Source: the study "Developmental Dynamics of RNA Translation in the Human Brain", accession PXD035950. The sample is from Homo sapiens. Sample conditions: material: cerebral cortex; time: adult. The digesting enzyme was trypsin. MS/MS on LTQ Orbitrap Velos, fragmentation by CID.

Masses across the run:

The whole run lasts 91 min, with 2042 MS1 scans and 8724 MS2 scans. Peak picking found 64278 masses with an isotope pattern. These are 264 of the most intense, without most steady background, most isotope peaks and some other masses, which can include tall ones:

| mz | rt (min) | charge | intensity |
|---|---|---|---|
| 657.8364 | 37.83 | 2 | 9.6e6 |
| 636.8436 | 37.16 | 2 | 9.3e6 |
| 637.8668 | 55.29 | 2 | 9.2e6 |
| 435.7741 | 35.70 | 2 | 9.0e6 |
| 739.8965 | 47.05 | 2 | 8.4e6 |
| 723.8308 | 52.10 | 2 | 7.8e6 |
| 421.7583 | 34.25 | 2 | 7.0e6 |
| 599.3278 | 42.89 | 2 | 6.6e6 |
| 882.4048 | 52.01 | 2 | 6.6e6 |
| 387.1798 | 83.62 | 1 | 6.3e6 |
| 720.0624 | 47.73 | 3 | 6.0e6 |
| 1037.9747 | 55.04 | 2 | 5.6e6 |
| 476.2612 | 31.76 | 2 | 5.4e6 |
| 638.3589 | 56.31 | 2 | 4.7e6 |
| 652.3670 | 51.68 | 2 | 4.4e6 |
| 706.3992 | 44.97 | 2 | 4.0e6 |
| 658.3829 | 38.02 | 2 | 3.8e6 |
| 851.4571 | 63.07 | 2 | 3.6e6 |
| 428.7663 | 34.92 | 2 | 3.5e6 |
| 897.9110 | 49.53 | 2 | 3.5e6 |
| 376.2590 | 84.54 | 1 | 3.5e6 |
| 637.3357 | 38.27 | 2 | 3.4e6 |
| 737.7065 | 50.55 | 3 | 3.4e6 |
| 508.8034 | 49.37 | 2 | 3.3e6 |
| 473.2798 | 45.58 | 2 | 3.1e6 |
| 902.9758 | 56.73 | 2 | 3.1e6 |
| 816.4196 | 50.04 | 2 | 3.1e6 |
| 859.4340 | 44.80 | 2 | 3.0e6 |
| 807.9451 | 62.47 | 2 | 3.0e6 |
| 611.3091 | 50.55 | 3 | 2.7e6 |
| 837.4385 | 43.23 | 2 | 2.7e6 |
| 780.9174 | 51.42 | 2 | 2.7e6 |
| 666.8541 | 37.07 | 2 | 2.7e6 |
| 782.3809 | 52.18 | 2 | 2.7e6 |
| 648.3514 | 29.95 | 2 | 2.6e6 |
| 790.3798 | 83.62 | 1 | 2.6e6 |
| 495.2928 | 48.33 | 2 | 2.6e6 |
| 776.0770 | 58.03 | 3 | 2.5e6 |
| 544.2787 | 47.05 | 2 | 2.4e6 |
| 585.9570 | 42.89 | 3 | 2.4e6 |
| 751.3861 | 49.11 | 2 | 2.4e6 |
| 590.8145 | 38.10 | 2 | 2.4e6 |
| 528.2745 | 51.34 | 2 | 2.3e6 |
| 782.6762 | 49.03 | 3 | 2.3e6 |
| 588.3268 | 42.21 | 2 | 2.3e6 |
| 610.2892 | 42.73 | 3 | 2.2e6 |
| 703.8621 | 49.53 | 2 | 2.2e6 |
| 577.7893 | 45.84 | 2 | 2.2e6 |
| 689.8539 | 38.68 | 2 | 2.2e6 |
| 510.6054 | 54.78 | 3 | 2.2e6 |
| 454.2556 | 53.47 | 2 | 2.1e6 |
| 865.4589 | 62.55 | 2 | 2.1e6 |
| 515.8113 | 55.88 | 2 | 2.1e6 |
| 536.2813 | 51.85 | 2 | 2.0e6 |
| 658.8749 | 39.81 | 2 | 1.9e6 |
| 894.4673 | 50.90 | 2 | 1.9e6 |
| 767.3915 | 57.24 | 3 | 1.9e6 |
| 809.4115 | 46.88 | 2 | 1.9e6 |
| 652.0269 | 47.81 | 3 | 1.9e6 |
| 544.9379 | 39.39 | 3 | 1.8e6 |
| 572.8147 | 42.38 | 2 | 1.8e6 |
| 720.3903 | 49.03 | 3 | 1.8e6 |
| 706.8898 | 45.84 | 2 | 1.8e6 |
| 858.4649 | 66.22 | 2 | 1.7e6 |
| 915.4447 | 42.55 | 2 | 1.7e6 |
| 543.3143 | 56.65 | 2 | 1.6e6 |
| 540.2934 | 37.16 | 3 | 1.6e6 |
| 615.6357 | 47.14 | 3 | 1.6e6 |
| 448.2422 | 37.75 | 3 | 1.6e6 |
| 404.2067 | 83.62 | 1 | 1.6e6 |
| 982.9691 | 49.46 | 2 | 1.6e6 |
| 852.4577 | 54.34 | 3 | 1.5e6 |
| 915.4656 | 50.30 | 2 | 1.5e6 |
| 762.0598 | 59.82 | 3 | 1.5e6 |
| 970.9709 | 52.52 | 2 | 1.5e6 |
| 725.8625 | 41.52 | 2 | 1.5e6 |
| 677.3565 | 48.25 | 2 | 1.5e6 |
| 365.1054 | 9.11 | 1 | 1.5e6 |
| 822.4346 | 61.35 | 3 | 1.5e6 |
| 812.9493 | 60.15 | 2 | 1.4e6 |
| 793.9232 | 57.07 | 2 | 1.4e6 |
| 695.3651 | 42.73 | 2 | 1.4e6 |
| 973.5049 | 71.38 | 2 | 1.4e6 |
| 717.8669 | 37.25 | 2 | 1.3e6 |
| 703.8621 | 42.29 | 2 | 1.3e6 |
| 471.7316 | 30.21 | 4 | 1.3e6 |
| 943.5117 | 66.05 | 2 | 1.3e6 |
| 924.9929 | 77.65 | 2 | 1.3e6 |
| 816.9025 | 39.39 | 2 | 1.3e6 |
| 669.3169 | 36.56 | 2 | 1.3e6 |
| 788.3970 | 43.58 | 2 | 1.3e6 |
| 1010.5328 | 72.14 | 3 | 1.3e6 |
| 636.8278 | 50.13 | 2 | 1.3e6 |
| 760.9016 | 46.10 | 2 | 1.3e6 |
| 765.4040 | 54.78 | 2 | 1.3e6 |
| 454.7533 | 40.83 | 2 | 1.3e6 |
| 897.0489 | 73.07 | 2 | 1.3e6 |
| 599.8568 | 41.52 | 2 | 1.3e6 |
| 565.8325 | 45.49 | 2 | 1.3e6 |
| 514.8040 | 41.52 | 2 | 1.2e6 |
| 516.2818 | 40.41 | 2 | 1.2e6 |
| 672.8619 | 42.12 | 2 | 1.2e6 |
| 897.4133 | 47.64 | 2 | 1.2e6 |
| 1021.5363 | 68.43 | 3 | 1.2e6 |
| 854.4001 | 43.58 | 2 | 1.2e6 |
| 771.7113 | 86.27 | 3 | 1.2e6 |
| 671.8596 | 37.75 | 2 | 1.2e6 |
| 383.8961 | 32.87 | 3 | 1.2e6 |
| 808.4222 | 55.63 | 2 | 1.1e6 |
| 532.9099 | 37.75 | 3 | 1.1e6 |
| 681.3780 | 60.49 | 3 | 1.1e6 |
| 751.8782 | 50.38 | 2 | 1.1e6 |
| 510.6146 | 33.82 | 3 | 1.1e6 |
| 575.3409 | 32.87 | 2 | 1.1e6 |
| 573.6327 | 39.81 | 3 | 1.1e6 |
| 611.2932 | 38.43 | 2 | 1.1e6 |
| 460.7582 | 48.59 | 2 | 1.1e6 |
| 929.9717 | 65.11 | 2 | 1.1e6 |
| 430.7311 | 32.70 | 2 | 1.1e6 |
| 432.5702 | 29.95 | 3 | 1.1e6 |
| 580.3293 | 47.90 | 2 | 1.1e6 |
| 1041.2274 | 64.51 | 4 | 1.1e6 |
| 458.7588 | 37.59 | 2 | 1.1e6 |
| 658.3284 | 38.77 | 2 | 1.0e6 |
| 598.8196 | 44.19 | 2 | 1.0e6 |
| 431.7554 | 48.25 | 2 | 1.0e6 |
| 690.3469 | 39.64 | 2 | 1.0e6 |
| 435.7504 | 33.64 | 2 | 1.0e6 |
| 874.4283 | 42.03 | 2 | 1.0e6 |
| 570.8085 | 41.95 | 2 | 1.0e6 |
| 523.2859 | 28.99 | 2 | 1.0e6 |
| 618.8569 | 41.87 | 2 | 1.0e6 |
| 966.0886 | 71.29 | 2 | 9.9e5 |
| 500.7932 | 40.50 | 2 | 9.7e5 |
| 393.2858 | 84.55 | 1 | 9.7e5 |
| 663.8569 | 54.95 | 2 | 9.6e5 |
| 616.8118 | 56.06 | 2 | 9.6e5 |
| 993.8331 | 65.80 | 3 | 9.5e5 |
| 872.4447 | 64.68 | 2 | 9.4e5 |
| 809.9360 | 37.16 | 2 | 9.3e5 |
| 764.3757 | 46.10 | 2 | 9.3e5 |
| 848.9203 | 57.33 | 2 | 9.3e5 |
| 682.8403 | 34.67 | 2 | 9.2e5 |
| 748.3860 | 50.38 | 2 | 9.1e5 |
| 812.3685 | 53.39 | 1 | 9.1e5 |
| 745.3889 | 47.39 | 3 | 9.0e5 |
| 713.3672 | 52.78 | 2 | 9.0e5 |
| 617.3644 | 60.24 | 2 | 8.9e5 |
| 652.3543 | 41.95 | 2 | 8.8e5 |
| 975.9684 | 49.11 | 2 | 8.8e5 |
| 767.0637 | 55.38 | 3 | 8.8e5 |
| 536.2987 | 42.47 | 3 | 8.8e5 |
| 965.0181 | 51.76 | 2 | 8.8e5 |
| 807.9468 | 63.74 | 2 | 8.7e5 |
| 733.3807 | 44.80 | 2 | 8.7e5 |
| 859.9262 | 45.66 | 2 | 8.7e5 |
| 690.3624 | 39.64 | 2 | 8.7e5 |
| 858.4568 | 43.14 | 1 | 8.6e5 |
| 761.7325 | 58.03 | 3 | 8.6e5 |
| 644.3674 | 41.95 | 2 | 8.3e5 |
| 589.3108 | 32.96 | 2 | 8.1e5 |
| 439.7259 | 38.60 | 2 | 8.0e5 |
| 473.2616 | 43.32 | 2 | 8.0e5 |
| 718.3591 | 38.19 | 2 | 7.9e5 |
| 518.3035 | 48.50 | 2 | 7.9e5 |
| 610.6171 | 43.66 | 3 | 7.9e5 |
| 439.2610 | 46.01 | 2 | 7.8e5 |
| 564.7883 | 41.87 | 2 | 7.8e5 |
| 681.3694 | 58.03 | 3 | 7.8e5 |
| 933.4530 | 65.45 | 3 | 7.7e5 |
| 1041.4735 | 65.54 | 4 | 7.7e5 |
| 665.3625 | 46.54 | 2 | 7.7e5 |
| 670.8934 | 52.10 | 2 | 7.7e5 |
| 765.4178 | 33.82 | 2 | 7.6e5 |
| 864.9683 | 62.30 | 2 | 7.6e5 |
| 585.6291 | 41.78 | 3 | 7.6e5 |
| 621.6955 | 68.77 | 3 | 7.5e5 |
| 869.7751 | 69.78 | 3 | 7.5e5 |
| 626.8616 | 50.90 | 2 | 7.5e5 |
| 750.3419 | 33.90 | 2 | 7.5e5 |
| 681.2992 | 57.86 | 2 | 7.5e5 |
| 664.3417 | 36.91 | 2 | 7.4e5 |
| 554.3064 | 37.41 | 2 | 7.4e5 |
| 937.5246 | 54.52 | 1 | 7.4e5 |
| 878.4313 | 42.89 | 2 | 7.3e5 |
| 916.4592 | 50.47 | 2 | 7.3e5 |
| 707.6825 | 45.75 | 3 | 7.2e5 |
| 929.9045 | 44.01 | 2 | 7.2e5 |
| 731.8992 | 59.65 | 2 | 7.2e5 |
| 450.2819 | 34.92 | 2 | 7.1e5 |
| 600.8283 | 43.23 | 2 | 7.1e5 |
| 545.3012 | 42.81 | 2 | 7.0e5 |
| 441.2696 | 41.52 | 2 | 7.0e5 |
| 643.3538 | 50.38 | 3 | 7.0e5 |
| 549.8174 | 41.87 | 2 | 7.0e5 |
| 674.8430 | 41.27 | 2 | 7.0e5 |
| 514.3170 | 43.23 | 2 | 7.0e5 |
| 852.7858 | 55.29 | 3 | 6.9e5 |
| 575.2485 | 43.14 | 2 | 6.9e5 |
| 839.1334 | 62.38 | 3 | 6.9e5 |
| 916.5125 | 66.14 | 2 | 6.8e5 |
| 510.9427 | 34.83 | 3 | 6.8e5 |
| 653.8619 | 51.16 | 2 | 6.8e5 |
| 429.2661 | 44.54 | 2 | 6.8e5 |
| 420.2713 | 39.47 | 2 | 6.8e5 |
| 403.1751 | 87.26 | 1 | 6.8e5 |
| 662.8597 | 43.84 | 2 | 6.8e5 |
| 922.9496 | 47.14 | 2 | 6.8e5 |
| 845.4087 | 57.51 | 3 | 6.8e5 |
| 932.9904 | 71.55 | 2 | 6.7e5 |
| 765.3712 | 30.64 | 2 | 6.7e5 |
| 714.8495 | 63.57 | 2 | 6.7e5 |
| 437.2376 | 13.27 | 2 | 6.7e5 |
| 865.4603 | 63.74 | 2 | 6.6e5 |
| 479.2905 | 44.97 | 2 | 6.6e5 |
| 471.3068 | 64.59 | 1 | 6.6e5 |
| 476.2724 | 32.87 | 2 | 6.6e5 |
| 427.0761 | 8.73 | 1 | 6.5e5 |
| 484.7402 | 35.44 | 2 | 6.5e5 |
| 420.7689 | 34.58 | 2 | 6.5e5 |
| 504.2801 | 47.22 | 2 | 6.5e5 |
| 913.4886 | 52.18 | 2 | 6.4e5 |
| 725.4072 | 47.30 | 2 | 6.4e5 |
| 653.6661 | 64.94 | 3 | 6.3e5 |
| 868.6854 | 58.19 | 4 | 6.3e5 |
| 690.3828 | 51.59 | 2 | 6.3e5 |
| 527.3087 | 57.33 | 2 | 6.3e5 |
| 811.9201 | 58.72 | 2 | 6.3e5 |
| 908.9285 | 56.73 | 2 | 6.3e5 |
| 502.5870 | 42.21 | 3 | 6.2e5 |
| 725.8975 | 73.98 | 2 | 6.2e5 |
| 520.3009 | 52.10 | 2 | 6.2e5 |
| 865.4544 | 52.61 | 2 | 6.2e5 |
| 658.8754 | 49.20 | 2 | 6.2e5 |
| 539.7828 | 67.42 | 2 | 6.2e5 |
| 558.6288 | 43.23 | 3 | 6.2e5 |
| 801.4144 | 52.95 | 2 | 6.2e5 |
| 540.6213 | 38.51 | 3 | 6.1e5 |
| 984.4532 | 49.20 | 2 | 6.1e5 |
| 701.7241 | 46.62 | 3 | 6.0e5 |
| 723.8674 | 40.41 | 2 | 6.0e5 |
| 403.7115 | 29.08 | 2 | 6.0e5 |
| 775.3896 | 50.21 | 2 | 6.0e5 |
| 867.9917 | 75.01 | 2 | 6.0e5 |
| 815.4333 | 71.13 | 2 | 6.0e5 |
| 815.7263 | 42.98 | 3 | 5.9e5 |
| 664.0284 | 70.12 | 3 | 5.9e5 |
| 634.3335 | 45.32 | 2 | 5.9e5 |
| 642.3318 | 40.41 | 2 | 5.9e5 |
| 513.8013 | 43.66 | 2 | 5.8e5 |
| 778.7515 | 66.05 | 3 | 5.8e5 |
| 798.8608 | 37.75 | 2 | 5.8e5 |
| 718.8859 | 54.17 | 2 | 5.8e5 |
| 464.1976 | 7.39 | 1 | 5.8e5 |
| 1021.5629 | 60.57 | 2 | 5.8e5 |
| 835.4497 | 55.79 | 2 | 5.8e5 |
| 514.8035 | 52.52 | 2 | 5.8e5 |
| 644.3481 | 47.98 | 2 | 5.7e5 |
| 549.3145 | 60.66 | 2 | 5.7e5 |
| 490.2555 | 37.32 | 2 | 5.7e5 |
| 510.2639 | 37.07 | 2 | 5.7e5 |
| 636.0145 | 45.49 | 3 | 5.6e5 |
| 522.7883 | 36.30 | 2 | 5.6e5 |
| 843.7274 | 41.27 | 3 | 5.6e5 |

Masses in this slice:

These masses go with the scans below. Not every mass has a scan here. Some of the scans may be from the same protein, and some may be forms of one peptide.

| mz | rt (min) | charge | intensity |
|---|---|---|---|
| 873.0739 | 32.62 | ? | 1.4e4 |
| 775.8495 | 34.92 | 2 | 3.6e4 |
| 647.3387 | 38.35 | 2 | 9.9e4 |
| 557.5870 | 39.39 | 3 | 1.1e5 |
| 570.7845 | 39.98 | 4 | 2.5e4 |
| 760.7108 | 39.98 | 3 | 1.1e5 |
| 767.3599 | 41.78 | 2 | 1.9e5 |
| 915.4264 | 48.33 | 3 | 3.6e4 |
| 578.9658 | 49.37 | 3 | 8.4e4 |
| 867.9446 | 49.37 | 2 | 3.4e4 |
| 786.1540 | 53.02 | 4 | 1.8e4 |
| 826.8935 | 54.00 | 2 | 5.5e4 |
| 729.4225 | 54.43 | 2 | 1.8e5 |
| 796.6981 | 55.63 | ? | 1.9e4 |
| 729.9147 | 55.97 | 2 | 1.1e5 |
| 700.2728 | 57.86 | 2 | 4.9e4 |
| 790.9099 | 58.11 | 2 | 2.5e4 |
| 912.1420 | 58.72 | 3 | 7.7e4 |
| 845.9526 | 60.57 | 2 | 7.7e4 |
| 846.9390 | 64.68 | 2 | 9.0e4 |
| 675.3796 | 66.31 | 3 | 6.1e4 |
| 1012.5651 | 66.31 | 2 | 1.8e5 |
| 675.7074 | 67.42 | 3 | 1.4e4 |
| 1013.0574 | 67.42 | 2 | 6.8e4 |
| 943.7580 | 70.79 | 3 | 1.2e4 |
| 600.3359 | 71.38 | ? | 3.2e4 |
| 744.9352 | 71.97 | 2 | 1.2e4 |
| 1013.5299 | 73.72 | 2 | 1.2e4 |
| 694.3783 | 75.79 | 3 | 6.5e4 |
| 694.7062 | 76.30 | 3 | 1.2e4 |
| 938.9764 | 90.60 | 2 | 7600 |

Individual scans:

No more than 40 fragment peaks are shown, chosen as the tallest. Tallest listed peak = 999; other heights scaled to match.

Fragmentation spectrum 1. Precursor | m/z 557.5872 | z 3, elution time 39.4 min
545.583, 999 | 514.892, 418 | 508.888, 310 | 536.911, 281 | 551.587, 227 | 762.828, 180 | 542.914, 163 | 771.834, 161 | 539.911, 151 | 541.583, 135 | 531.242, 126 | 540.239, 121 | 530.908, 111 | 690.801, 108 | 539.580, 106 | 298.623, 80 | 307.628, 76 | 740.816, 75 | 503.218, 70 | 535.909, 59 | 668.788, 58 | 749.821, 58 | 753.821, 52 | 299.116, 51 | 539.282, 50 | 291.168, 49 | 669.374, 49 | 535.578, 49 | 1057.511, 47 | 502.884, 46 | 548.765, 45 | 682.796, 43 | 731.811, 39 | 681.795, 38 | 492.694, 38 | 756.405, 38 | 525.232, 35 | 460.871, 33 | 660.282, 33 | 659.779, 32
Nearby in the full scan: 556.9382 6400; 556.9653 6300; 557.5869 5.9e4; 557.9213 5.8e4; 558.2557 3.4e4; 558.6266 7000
Possible sequences: none found

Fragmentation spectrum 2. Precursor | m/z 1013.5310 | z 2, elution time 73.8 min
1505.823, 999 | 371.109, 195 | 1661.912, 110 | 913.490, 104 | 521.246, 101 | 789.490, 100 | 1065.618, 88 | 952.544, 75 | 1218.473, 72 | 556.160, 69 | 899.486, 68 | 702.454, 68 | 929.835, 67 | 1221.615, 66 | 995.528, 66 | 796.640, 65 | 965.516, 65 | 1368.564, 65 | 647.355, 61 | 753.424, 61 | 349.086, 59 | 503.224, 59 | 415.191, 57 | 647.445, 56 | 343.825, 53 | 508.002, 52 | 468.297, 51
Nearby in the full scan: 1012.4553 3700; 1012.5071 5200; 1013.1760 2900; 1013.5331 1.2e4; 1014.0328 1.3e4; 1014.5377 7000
Possible sequences:
1. NSYGVPDDLLYSFPVVIK	90%
Peaks accounted for:
| m/z | ion |
|---|---|
| 503.22 | b5-18 |
| 521.25 | b5 |
| 702.45 | y6 |
| 753.42 | y13^2 |
| 789.49 | y7 |
| 952.54 | y8 |
| 1065.62 | y9 |
| 1505.82 | y13 |
| 1661.91 | y15 |

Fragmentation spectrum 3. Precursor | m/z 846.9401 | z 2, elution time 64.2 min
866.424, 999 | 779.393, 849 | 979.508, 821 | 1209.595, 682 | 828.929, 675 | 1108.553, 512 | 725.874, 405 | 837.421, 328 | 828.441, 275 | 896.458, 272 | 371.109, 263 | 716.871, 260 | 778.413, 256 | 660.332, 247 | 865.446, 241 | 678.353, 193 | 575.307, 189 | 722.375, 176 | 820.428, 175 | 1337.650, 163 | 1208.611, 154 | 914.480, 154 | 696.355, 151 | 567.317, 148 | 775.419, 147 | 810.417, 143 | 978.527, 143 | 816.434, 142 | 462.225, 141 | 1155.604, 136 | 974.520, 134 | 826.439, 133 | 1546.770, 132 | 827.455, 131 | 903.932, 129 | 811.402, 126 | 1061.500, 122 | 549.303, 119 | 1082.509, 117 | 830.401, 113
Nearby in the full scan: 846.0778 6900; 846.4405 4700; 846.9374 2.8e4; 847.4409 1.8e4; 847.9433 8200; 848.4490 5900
Possible sequences:
1. ELLQTELSGFLDAQ(+0.98)K	95%
Peaks accounted for:
| m/z | ion |
|---|---|
| 462.23 | y4 |
| 567.32 | b5-18 |
| 575.31 | y5 |
| 660.33 | y12-18^2 |
| 696.36 | b6-18 |
| 716.87 | y13-18^2 |
| 722.38 | y6 |
| 725.87 | y13^2 |
| 779.39 | y7 |
| 810.42 | b7-17 |
| 827.46 | b7 |
| 866.42 | y8 |
| 896.46 | b8-18 |
| 914.48 | b8 |
| 979.51 | y9 |
| 1108.55 | y10 |
| 1209.60 | y11 |
| 1337.65 | y12 |
| 1546.77 | b14 |

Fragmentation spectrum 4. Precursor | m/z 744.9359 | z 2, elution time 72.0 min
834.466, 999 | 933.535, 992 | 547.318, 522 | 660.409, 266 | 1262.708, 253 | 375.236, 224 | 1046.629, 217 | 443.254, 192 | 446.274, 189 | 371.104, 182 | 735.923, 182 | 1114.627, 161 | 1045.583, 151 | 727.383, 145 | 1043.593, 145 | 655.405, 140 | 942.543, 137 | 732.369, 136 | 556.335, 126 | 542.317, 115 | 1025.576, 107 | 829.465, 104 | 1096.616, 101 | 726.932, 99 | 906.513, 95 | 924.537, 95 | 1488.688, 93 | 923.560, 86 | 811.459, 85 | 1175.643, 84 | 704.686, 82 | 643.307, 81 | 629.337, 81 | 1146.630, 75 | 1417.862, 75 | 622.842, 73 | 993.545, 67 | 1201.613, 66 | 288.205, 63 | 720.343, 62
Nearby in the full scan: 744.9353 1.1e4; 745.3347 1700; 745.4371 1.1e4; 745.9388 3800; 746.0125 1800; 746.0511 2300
Possible sequences:
1. LISQ(+0.98)IVSSITASLR	95%
Peaks accounted for:
| m/z | ion |
|---|---|
| 288.21 | y2 |
| 375.24 | y3 |
| 443.25 | b4 |
| 446.27 | y4 |
| 547.32 | y5 |
| 556.34 | b5 |
| 622.84 | y12-18^2 |
| 655.41 | b6 |
| 660.41 | y6 |
| 735.92 | precursor-18^2 |
| 811.46 | b8-18 |
| 829.47 | b8 |
| 834.47 | y8 |
| 924.54 | b9-18 |
| 933.54 | y9 |
| 942.54 | b9 |
| 1025.58 | b10-18 |
| 1043.59 | b10 |
| 1046.63 | y10 |
| 1096.62 | b11-18 |
| 1114.63 | b11 |
| 1175.64 | y11 |
| 1262.71 | y12 |

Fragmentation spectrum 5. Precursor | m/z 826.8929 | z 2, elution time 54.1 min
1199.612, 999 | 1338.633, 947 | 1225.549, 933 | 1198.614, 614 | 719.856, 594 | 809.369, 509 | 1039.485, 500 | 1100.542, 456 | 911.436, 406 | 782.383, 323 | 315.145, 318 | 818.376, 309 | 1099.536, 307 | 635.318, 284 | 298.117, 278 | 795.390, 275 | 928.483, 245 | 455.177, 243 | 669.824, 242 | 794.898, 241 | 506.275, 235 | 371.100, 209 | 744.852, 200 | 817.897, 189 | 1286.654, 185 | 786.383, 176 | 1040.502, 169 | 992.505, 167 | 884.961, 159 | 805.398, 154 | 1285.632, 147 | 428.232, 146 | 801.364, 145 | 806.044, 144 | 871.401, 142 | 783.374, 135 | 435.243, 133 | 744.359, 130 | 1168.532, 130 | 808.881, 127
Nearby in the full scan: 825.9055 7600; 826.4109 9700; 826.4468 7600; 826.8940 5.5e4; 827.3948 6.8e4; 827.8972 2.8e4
Possible sequences:
1. WQIGEQEFEALM(+15.99)R	99%
Peaks accounted for:
| m/z | ion |
|---|---|
| 298.12 | b2-17 |
| 315.15 | b2 |
| 428.23 | b3 |
| 435.24 | y3 |
| 506.28 | y4 |
| 635.32 | y5 |
| 669.82 | y11^2 |
| 782.38 | y6 |
| 817.90 | precursor-18^2 |
| 818.38 | precursor-17^2 |
| 871.40 | b7 |
| 911.44 | y7 |
| 1039.49 | y8 |
| 1168.53 | y9 |
| 1225.55 | y10 |
| 1338.63 | y11 |

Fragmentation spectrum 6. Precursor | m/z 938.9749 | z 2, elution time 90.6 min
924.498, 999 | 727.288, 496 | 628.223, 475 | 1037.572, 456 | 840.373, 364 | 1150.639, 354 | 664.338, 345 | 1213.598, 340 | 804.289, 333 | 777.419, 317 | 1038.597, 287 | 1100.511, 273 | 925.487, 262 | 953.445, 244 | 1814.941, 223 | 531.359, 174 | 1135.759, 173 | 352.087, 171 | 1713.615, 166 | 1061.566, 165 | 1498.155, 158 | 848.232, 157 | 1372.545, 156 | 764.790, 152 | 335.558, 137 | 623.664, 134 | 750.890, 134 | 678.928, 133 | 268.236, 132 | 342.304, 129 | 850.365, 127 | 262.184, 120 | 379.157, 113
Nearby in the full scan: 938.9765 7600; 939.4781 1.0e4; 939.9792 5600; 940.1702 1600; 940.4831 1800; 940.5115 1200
Possible sequences: unknown

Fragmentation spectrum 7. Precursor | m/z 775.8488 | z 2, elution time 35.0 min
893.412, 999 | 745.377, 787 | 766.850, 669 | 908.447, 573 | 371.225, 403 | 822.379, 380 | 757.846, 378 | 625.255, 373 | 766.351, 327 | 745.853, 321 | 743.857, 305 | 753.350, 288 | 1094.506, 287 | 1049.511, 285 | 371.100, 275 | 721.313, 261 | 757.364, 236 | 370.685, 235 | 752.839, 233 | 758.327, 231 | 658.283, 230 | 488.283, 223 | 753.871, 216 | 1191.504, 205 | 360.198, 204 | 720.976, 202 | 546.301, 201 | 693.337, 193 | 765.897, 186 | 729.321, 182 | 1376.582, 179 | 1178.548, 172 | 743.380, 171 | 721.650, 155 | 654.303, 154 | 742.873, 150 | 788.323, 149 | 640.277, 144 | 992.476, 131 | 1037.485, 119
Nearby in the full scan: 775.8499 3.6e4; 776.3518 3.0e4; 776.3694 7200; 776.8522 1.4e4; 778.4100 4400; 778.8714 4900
Possible sequences:
1. GWEEGVAQ(+0.98)M(+15.99)SVGQR	99%
Peaks accounted for:
| m/z | ion |
|---|---|
| 360.20 | y3 |
| 546.30 | y5 |
| 640.28 | b6-18 |
| 654.30 | y12^2 |
| 658.28 | b6 |
| 693.34 | y6 |
| 729.32 | b7 |
| 766.85 | precursor-18^2 |
| 822.38 | y7 |
| 893.41 | y8 |
| 992.48 | y9 |
| 1049.51 | y10 |
| 1178.55 | y11 |
| 1191.50 | b11 |
| 1376.58 | b13 |

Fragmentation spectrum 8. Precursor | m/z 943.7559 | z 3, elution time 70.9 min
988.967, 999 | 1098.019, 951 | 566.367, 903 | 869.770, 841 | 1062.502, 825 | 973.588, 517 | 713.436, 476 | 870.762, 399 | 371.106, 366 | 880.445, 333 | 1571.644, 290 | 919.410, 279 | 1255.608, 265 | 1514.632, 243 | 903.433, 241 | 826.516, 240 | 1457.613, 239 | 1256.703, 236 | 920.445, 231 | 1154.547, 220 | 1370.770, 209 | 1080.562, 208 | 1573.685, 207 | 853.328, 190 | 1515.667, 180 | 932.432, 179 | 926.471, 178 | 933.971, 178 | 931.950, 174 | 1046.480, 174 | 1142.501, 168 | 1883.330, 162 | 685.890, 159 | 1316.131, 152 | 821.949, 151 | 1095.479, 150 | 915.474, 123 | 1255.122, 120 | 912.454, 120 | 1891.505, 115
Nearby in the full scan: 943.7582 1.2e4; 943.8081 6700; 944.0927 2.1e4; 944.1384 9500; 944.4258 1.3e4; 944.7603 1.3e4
Possible sequences:
1. GDM(+15.99)DSLAFGGGGGEFALWLDGDLYHGR	90%
Peaks accounted for:
| m/z | ion |
|---|---|
| 853.33 | b8 |
| 903.43 | y16^2 |
| 931.95 | y17^2 |
| 932.43 | y8 |
| 988.97 | y19^2 |
| 1062.50 | y20^2 |
| 1098.02 | y21^2 |
| 1154.55 | y22^2 |
| 1255.61 | y24^2 |

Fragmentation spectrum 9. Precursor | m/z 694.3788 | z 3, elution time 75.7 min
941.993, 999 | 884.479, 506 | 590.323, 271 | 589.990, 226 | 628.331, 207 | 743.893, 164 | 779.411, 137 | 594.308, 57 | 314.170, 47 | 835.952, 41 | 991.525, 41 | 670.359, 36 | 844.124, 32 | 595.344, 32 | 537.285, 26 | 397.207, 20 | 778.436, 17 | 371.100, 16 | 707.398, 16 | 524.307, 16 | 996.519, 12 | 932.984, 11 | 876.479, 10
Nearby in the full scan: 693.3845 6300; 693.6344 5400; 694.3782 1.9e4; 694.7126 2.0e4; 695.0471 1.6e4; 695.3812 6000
Possible sequences:
1. VVDPLAFTDVFVALGPQHR	99%
Peaks accounted for:
| m/z | ion |
|---|---|
| 314.17 | b3 |
| 397.21 | int. DPLA |
| 524.31 | b5 |
| 537.29 | y4 |
| 589.99 | y16^3 |
| 590.32 | y16^3 iso1 |
| 594.31 | y5 |
| 595.34 | b6 |
| 628.33 | y17^3 |
| 670.36 | y12^2 |
| 707.40 | y6 |
| 743.89 | y13^2 |
| 778.44 | y7 |
| 779.41 | y14^2 |
| 835.95 | y15^2 |
| 884.48 | y16^2 |
| 932.98 | y17-18^2 |
| 941.99 | y17^2 |
| 991.53 | y18^2 |

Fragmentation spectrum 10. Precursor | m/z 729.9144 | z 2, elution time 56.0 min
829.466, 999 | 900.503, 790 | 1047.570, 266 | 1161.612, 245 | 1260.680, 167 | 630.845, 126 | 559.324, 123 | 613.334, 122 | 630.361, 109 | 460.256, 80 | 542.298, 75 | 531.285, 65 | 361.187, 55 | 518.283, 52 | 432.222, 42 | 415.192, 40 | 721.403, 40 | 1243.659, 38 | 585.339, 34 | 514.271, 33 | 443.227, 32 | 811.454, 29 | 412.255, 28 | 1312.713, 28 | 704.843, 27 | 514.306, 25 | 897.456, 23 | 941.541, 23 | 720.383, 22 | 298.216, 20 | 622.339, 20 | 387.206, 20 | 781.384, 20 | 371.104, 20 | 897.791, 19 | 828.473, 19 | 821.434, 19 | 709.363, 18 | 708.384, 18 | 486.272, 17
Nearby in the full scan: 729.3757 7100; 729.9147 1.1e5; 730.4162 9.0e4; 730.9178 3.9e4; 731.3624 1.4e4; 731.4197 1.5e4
Possible sequences:
1. VVVNFAPTIQ(+0.98)EIK	95%
Peaks accounted for:
| m/z | ion |
|---|---|
| 298.22 | b3 |
| 361.19 | int. VNF |
| 412.26 | b4 |
| 432.22 | int. VNFA |
| 460.26 | int. VVNF |
| 518.28 | y4 |
| 542.30 | b5-17 |
| 559.32 | b5 |
| 613.33 | b6-17 |
| 630.36 | b6 |
| 630.85 | y11^2 |
| 721.40 | precursor-17^2 |
| 811.45 | y7-18 |
| 829.47 | y7 |
| 900.50 | y8 |
| 941.54 | b9 |
| 1047.57 | y9 |
| 1161.61 | y10 |
| 1243.66 | y11-17 |
| 1260.68 | y11 |
| 1312.71 | b12 |

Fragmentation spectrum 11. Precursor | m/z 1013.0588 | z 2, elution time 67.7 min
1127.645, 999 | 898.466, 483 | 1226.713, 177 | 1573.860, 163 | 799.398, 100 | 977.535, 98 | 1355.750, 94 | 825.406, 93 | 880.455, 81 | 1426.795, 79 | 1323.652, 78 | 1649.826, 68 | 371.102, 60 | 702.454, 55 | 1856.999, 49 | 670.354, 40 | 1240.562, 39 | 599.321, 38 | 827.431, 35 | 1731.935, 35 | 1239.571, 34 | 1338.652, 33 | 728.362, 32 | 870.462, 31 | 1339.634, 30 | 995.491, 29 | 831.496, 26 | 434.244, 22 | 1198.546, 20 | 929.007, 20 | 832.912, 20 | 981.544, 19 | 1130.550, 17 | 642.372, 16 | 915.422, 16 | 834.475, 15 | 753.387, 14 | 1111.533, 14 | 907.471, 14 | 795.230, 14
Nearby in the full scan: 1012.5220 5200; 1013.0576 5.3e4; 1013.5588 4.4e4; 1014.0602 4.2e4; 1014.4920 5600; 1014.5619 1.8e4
Possible sequences:
1. APPSVFAEVPQAQ(+0.98)PVLVFK	95%
Peaks accounted for:
| m/z | ion |
|---|---|
| 434.24 | b5-18 |
| 599.32 | b6 |
| 670.35 | b7 |
| 702.45 | y6 |
| 799.40 | b8 |
| 831.50 | y7 |
| 880.46 | b9-18 |
| 898.47 | b9 |
| 929.01 | y17^2 |
| 977.54 | y18^2 |
| 1127.65 | y10 |
| 1226.71 | y11 |
| 1323.65 | b13 |
| 1355.75 | y12 |
| 1426.80 | y13 |
| 1573.86 | y14 |
| 1731.94 | b17 |
| 1857.00 | y17 |

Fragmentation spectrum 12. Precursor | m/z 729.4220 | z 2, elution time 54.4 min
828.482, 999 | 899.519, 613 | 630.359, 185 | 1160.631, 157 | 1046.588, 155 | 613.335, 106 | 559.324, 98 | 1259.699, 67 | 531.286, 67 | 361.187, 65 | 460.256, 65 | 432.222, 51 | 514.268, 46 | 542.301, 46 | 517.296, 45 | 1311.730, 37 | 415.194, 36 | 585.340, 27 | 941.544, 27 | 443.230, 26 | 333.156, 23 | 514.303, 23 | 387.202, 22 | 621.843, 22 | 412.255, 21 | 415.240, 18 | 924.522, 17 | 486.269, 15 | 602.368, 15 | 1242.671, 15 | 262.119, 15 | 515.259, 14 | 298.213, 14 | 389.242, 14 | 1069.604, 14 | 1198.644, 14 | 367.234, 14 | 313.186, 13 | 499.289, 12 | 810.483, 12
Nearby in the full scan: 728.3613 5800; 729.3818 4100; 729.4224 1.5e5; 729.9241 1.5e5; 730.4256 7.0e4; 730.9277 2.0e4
Against scan 10, the neutral mass is about 0.98 Da lighter. The peaks in common include scan 10's b3, b4, b5, b6 and b9. Shifted by that mass: scan 10's b12 to 1311.73, y4 to 517.30, y7 to 828.48, y8 to 899.52, y9 to 1046.59.
Possible sequences:
1. VVVNFAPTIQEIK	99%
Peaks accounted for:
| m/z | ion |
|---|---|
| 262.12 | int. NF |
| 298.21 | b3 |
| 313.19 | int. VVN |
| 333.16 | int. NFA |
| 361.19 | int. VNF |
| 389.24 | y3 |
| 412.26 | b4 |
| 432.22 | int. VNFA |
| 460.26 | int. VVNF |
| 499.29 | y4-18 |
| 517.30 | y4 |
| 542.30 | b5-17 |
| 559.32 | b5 |
| 602.37 | a6 |
| 613.34 | b6-17 |
| 621.84 | y11-17^2 |
| 630.36 | b6 |
| 828.48 | y7 |
| 899.52 | y8 |
| 924.52 | b9-17 |
| 941.54 | b9 |
| 1046.59 | y9 |
| 1069.60 | b10 |
| 1160.63 | y10 |
| 1198.64 | b11 |
| 1242.67 | y11-17 |
| 1259.70 | y11 |
| 1311.73 | b12 |

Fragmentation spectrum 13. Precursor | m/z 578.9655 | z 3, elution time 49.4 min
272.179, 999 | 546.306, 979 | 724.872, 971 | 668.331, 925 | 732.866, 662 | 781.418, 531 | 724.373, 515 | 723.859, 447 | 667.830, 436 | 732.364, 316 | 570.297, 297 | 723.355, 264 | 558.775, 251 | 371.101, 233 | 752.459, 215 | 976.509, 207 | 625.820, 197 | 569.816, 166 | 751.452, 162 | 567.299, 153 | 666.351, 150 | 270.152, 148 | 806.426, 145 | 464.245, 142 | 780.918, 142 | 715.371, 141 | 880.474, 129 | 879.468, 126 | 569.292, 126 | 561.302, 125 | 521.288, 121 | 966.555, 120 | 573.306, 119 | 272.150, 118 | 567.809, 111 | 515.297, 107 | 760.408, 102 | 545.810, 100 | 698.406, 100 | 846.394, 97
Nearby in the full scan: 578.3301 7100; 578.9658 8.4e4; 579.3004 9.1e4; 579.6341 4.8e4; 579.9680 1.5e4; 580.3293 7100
Possible sequences:
1. SSIIFAGGDKWSVDPR	90%
Peaks accounted for:
| m/z | ion |
|---|---|
| 558.78 | y10^2 |
| 573.31 | y5 |
| 667.83 | y12^2 |
| 715.37 | b8-18 |
| 723.36 | b14-18^2 |
| 723.86 | b14-17^2 |
| 724.37 | y13^2 |
| 732.36 | b14^2 |
| 780.92 | y14^2 |
| 976.51 | b10 |

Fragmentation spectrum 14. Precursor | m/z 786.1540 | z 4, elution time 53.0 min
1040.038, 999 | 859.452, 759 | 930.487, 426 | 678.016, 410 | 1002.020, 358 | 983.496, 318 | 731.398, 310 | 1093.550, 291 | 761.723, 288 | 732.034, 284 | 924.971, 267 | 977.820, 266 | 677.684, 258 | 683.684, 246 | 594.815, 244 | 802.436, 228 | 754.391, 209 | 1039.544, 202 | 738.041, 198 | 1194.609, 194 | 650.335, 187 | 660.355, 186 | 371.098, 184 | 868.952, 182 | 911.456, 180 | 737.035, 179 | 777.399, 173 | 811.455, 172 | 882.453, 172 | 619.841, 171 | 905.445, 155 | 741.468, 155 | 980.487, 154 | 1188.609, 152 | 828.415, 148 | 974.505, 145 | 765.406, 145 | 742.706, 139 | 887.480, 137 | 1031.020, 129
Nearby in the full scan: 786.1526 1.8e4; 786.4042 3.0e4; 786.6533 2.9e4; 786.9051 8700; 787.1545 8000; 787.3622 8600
Possible sequences:
1. PLSLQEVDEQPQHPLHVTYAGAAVDELGK	90%
Peaks accounted for:
| m/z | ion |
|---|---|
| 660.36 | y6 |
| 683.68 | b18^3 |
| 731.40 | y7 |
| 738.04 | b19^3 |
| 761.72 | b20^3 |
| 802.44 | y8 |
| 859.45 | y9 |
| 882.45 | b8 |
| 924.97 | b16^2 |
| 930.49 | y10 |
| 974.51 | b17^2 |
| 977.82 | y27^3 |
| 1002.02 | y19^2 |
| 1093.55 | y11 |
| 1194.61 | y12 |

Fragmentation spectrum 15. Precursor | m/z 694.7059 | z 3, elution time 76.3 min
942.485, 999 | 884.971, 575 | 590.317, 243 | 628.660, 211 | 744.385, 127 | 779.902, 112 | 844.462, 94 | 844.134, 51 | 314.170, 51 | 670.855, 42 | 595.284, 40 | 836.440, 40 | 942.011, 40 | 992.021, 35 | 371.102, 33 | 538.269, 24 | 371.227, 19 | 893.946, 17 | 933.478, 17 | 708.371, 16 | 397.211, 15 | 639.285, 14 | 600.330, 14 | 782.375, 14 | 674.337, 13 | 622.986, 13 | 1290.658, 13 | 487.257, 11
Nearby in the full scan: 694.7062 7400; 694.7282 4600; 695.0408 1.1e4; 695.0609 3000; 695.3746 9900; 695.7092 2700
Compared with scan 9, this peptide measures about 0.98 Da heavier. Shared peaks include that scan's b3. Moved by the same mass, divided by the ion's charge: scan 9's y4 to 538.27, y5 to 595.28, y6 to 708.37, y12^2 to 670.86, y13^2 to 744.39.
Possible sequences:
1. VVDPLAFTDVFVALGPQ(+0.98)HR	95%
Peaks accounted for:
| m/z | ion |
|---|---|
| 314.17 | b3 |
| 538.27 | y4 |
| 590.32 | y16^3 |
| 595.28 | y5 |
| 628.66 | y17^3 |
| 670.86 | y12^2 |
| 708.37 | y6 |
| 744.39 | y13^2 |
| 779.90 | y14^2 |
| 836.44 | y15^2 |
| 884.97 | y16^2 |
| 933.48 | y17-18^2 |
| 942.49 | y17^2 |
| 992.02 | y18^2 |

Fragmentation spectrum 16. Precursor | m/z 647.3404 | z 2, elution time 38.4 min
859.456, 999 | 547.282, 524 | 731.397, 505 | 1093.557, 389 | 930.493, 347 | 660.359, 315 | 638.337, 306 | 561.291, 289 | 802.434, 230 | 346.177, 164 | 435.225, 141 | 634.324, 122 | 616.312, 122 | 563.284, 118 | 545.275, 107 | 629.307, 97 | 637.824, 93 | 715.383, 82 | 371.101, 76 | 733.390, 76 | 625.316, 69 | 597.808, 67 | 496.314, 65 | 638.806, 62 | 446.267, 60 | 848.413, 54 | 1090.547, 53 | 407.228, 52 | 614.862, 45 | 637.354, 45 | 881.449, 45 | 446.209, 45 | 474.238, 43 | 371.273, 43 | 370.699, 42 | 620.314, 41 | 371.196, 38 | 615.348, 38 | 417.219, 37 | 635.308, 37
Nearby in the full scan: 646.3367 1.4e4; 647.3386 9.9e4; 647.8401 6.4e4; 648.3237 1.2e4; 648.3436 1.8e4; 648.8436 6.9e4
Compared with scan 14, this peptide measures about 1847.92 Da lighter. The peaks in common include scan 14's y6, y7, y8, y9, y10 and y11.
Possible sequences:
1. VTYAGAAVDELGK	99%
Peaks accounted for:
| m/z | ion |
|---|---|
| 346.18 | b3-18 |
| 407.23 | a4 |
| 417.22 | b4-18 |
| 435.23 | b4 |
| 446.27 | y4 |
| 474.24 | b5-18 |
| 545.28 | b6-18 |
| 547.28 | y11^2 |
| 561.29 | y5 |
| 563.28 | b6 |
| 597.81 | y12^2 |
| 616.31 | b7-18 |
| 634.32 | b7 |
| 638.34 | precursor-18^2 |
| 660.36 | y6 |
| 715.38 | b8-18 |
| 731.40 | y7 |
| 733.39 | b8 |
| 802.43 | y8 |
| 848.41 | b9 |
| 859.46 | y9 |
| 930.49 | y10 |
| 1090.55 | b11 |
| 1093.56 | y11 |

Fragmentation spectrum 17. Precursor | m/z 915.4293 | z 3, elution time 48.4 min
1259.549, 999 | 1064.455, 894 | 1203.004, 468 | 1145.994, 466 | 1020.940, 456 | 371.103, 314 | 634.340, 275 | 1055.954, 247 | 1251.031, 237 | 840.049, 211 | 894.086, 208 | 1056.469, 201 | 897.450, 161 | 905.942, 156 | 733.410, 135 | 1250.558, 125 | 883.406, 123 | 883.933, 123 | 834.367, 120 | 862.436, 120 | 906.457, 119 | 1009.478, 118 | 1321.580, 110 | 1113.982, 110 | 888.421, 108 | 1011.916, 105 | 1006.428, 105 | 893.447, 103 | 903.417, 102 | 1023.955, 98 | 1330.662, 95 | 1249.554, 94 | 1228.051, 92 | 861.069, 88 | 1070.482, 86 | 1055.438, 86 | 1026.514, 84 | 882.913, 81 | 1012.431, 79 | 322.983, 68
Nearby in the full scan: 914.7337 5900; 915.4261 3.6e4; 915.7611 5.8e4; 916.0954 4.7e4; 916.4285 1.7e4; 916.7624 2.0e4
Possible sequences:
1. LILNYSPRDEEEEM(+15.99)M(+15.99)EVSLDATK	90%
Peaks accounted for:
| m/z | ion |
|---|---|
| 634.34 | y6 |
| 733.41 | y7 |
| 862.44 | y8 |
| 894.09 | precursor-64^3 |
| 1006.43 | b16^2 |
| 1009.48 | y9 |
| 1011.92 | y17-18^2 |
| 1012.43 | y17-17^2 |
| 1020.94 | y17^2 |
| 1055.44 | y18-18^2 |
| 1055.95 | b17^2 |
| 1064.46 | y18^2 |
| 1113.98 | y19-64^2 |
| 1145.99 | y19^2 |
| 1203.00 | y20^2 |
| 1250.56 | y21-18^2 |
| 1251.03 | y21-17^2 |
| 1259.55 | y21^2 |
| 1330.66 | b11 |

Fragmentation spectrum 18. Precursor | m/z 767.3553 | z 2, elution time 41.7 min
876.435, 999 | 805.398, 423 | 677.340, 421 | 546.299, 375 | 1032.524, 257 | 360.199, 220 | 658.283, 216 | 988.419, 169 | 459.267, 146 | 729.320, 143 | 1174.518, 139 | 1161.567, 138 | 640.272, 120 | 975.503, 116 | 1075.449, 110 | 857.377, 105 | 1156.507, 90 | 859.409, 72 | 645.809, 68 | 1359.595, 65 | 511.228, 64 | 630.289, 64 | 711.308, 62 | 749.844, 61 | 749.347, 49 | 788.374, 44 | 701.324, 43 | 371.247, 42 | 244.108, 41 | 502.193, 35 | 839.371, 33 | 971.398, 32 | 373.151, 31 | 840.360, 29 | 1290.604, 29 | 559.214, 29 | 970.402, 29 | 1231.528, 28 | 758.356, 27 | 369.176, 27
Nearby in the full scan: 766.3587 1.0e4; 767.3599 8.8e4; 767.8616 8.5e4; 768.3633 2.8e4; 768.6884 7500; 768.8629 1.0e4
Compared with scan 7, this peptide measures about 16.99 Da lighter. The peaks in common include scan 7's b6, b7, y3 and y5. Shifted by that mass: scan 7's b11 to 1174.52, b13 to 1359.60, y7 to 805.40, y8 to 876.44, y9 to 975.50.
Possible sequences:
1. GWEEGVAQMSVGQR	90%
Peaks accounted for:
| m/z | ion |
|---|---|
| 244.11 | b2 |
| 360.20 | y3 |
| 373.15 | b3 |
| 459.27 | y4 |
| 502.19 | b4 |
| 546.30 | y5 |
| 559.21 | b5 |
| 630.29 | a6 |
| 640.27 | b6-18 |
| 645.81 | y12^2 |
| 658.28 | b6 |
| 677.34 | y6 |
| 701.32 | a7 |
| 711.31 | b7-18 |
| 729.32 | b7 |
| 758.36 | precursor-18^2 |
| 788.37 | y7-17 |
| 805.40 | y7 |
| 839.37 | b8-18 |
| 857.38 | b8 |
| 859.41 | y8-17 |
| 876.44 | y8 |
| 970.40 | b9-18 |
| 971.40 | b9-17 |
| 975.50 | y9 |
| 988.42 | b9 |
| 1032.52 | y10 |
| 1075.45 | b10 |
| 1156.51 | b11-18 |
| 1161.57 | y11 |
| 1174.52 | b11 |
| 1290.60 | y12 |
| 1359.60 | b13 |

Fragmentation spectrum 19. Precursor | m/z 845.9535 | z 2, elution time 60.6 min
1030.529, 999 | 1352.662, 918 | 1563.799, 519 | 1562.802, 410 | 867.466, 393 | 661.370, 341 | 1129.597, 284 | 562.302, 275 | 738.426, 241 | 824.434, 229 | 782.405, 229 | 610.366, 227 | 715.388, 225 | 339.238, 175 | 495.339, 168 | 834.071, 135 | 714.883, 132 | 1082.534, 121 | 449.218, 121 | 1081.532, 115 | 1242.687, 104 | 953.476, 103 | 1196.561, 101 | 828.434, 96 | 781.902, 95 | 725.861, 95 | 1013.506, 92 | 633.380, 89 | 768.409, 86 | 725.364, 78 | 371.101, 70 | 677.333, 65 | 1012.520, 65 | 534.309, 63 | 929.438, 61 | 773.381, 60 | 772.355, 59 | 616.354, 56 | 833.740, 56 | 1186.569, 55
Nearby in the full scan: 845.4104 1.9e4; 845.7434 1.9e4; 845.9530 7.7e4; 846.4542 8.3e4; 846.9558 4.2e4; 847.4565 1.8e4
Possible sequences: unassigned

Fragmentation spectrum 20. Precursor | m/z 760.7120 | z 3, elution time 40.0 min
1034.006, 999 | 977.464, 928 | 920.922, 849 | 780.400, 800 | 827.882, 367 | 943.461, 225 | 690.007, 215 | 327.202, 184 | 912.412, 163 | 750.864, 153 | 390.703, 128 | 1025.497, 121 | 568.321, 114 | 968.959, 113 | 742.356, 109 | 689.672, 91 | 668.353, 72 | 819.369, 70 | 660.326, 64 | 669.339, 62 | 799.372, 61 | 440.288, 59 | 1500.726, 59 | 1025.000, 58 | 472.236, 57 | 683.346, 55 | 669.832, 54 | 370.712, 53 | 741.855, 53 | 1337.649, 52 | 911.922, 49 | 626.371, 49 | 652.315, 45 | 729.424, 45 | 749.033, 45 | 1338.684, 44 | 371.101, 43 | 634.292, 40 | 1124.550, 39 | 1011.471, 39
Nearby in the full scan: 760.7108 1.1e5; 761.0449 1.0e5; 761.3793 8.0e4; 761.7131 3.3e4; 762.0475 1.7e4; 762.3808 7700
Possible sequences:
1. NVIIWGNHSSTQYPDVNHAK	99%
Peaks accounted for:
| m/z | ion |
|---|---|
| 327.20 | b3 |
| 390.70 | y7^2 |
| 440.29 | b4 |
| 472.24 | y8^2 |
| 568.32 | y5 |
| 626.37 | b5 |
| 634.29 | int. PDVNHA |
| 660.33 | b12-18^2 |
| 669.34 | b12^2 |
| 683.35 | y6 |
| 689.67 | y18^3 |
| 690.01 | y18^3 iso1 |
| 741.86 | b13-18^2 |
| 742.36 | y13^2 |
| 750.86 | b13^2 |
| 780.40 | y7 |
| 799.37 | y14^2 |
| 819.37 | y15-17^2 |
| 827.88 | y15^2 |
| 911.92 | y16-18^2 |
| 912.41 | y16-17^2 |
| 920.92 | y16^2 |
| 943.46 | y8 |
| 968.96 | y17-17^2 |
| 977.46 | y17^2 |
| 1025.00 | y18-18^2 |
| 1025.50 | y18-17^2 |
| 1034.01 | y18^2 |
| 1337.65 | b12 |
| 1500.73 | b13 |

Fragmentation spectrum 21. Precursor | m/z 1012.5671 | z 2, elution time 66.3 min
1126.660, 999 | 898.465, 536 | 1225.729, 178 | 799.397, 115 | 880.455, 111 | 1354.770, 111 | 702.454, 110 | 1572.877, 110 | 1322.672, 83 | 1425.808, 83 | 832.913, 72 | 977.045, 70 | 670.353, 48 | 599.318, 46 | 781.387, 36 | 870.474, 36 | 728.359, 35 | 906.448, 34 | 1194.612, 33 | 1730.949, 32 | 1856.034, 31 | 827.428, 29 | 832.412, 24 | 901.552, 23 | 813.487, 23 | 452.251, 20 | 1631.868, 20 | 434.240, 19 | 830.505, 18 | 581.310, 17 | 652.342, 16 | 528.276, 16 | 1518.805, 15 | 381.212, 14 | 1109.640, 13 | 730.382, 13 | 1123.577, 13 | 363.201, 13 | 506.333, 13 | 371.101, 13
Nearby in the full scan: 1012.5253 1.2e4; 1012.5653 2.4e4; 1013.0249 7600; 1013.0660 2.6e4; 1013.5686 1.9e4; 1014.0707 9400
Against scan 11, this peptide measures about 0.98 Da lighter. Recurring here: scan 11's b6, b7, b8, b9 and y6. Moved by the same mass: scan 11's b13 to 1322.67, b17 to 1730.95, y7 to 830.51, y10 to 1126.66, y11 to 1225.73.
Possible sequences:
1. APPSVFAEVPQAQPVLVFK	99%
Peaks accounted for:
| m/z | ion |
|---|---|
| 381.21 | int. PPSV |
| 434.24 | b5-18 |
| 452.25 | b5 |
| 506.33 | y4 |
| 581.31 | b6-18 |
| 599.32 | b6 |
| 652.34 | b7-18 |
| 670.35 | b7 |
| 702.45 | y6 |
| 781.39 | b8-18 |
| 799.40 | b8 |
| 813.49 | y7-17 |
| 830.51 | y7 |
| 870.47 | a9 |
| 880.46 | b9-18 |
| 898.47 | b9 |
| 901.55 | y8 |
| 977.05 | y18^2 |
| 1109.64 | y10-17 |
| 1123.58 | b11 |
| 1126.66 | y10 |
| 1194.61 | b12 |
| 1225.73 | y11 |
| 1322.67 | b13 |
| 1354.77 | y12 |
| 1425.81 | y13 |
| 1518.81 | b15 |
| 1572.88 | y14 |
| 1631.87 | b16 |
| 1730.95 | b17 |
| 1856.03 | y17 |

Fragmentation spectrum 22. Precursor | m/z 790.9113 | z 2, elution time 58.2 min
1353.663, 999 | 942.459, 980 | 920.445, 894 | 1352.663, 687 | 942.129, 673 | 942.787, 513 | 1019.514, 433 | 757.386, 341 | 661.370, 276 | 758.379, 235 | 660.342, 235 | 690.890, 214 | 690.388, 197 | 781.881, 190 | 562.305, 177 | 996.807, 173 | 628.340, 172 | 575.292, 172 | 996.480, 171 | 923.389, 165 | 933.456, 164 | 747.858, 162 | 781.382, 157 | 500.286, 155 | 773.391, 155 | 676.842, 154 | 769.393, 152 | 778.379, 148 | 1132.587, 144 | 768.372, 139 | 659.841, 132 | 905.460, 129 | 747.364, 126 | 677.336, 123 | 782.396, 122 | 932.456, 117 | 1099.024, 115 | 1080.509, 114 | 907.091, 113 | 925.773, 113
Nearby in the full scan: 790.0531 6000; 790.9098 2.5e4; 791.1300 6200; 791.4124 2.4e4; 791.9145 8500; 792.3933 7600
Possible sequences:
1. YVWLVYEQDRPL	99%
Peaks accounted for:
| m/z | ion |
|---|---|
| 500.29 | y4 |
| 562.31 | b4 |
| 628.34 | y5 |
| 659.84 | y10^2 |
| 661.37 | b5 |
| 676.84 | b10^2 |
| 757.39 | y6 |
| 782.40 | precursor-17^2 |
| 920.45 | y7 |
| 1019.51 | y8 |
| 1132.59 | y9 |
| 1352.66 | b10 |
| 1353.66 | b10 iso1 |

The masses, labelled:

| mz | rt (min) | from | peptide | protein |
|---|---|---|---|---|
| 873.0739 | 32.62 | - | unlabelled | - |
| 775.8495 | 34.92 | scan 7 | GWEEGVAQ(+0.98)M(+15.99)SVGQR | FKBP1A |
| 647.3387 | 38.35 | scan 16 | VTYAGAAVDELGK | PEBP1 |
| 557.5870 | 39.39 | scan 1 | unlabelled | - |
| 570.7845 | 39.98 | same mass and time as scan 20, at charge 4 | NVIIWGNHSSTQYPDVNHAK | MDH1 |
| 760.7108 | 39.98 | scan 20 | NVIIWGNHSSTQYPDVNHAK | MDH1 |
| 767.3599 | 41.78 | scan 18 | GWEEGVAQMSVGQR | FKBP1A |
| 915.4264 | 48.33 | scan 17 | LILNYSPRDEEEEM(+15.99)M(+15.99)EVSLDATK | TNR |
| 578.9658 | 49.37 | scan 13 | SSIIFAGGDKWSVDPR | NEGR1 |
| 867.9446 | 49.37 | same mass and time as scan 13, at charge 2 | SSIIFAGGDKWSVDPR | NEGR1 |
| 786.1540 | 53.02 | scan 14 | PLSLQEVDEQPQHPLHVTYAGAAVDELGK | PEBP1 |
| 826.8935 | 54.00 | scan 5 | WQIGEQEFEALM(+15.99)R | ADD1 |
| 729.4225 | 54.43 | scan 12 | VVVNFAPTIQEIK | NEGR1 |
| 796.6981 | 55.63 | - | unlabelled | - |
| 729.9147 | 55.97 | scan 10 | VVVNFAPTIQ(+0.98)EIK | NEGR1 |
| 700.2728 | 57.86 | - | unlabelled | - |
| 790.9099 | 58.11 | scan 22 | YVWLVYEQDRPL | PEBP1 |
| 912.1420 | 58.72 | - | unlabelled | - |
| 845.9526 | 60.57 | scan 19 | unlabelled | - |
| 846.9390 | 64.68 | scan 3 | ELLQTELSGFLDAQ(+0.98)K | S100A1 |
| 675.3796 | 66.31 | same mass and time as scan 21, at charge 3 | APPSVFAEVPQAQPVLVFK | GOT1 |
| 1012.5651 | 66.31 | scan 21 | APPSVFAEVPQAQPVLVFK | GOT1 |
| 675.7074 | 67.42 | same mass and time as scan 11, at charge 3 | APPSVFAEVPQAQ(+0.98)PVLVFK | GOT1 |
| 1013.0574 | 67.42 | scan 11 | APPSVFAEVPQAQ(+0.98)PVLVFK | GOT1 |
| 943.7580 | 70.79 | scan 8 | GDM(+15.99)DSLAFGGGGGEFALWLDGDLYHGR | OXR1 |
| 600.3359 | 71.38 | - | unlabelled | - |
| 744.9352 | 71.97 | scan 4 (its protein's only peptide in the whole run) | LISQ(+0.98)IVSSITASLR | TUBA1B (or a close relative) (rests on one peptide) |
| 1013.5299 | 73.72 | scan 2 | NSYGVPDDLLYSFPVVIK | MDH1 |
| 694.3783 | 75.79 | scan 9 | VVDPLAFTDVFVALGPQHR | HAPLN4 |
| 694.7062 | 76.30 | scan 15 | VVDPLAFTDVFVALGPQ(+0.98)HR | HAPLN4 |
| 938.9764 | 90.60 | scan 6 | unlabelled | - |

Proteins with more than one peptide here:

- Scans 2 and 20: 2 peptides of Malate dehydrogenase, cytoplasmic (MDH1, P40925). These scans cover residues 180-199 and 276-293 of its 334 residues.
- Scans 10, 12 and 13: 2 peptides of Neuronal growth regulator 1 (NEGR1, Q7Z3B1). These scans cover residues 75-90 and 219-231 of its 354 residues.
- Scans 14, 16 and 22: 3 peptides of Phosphatidylethanolamine-binding protein 1 (PEBP1, P30086). These scans cover residues 11-39 and 120-131 of its 187 residues.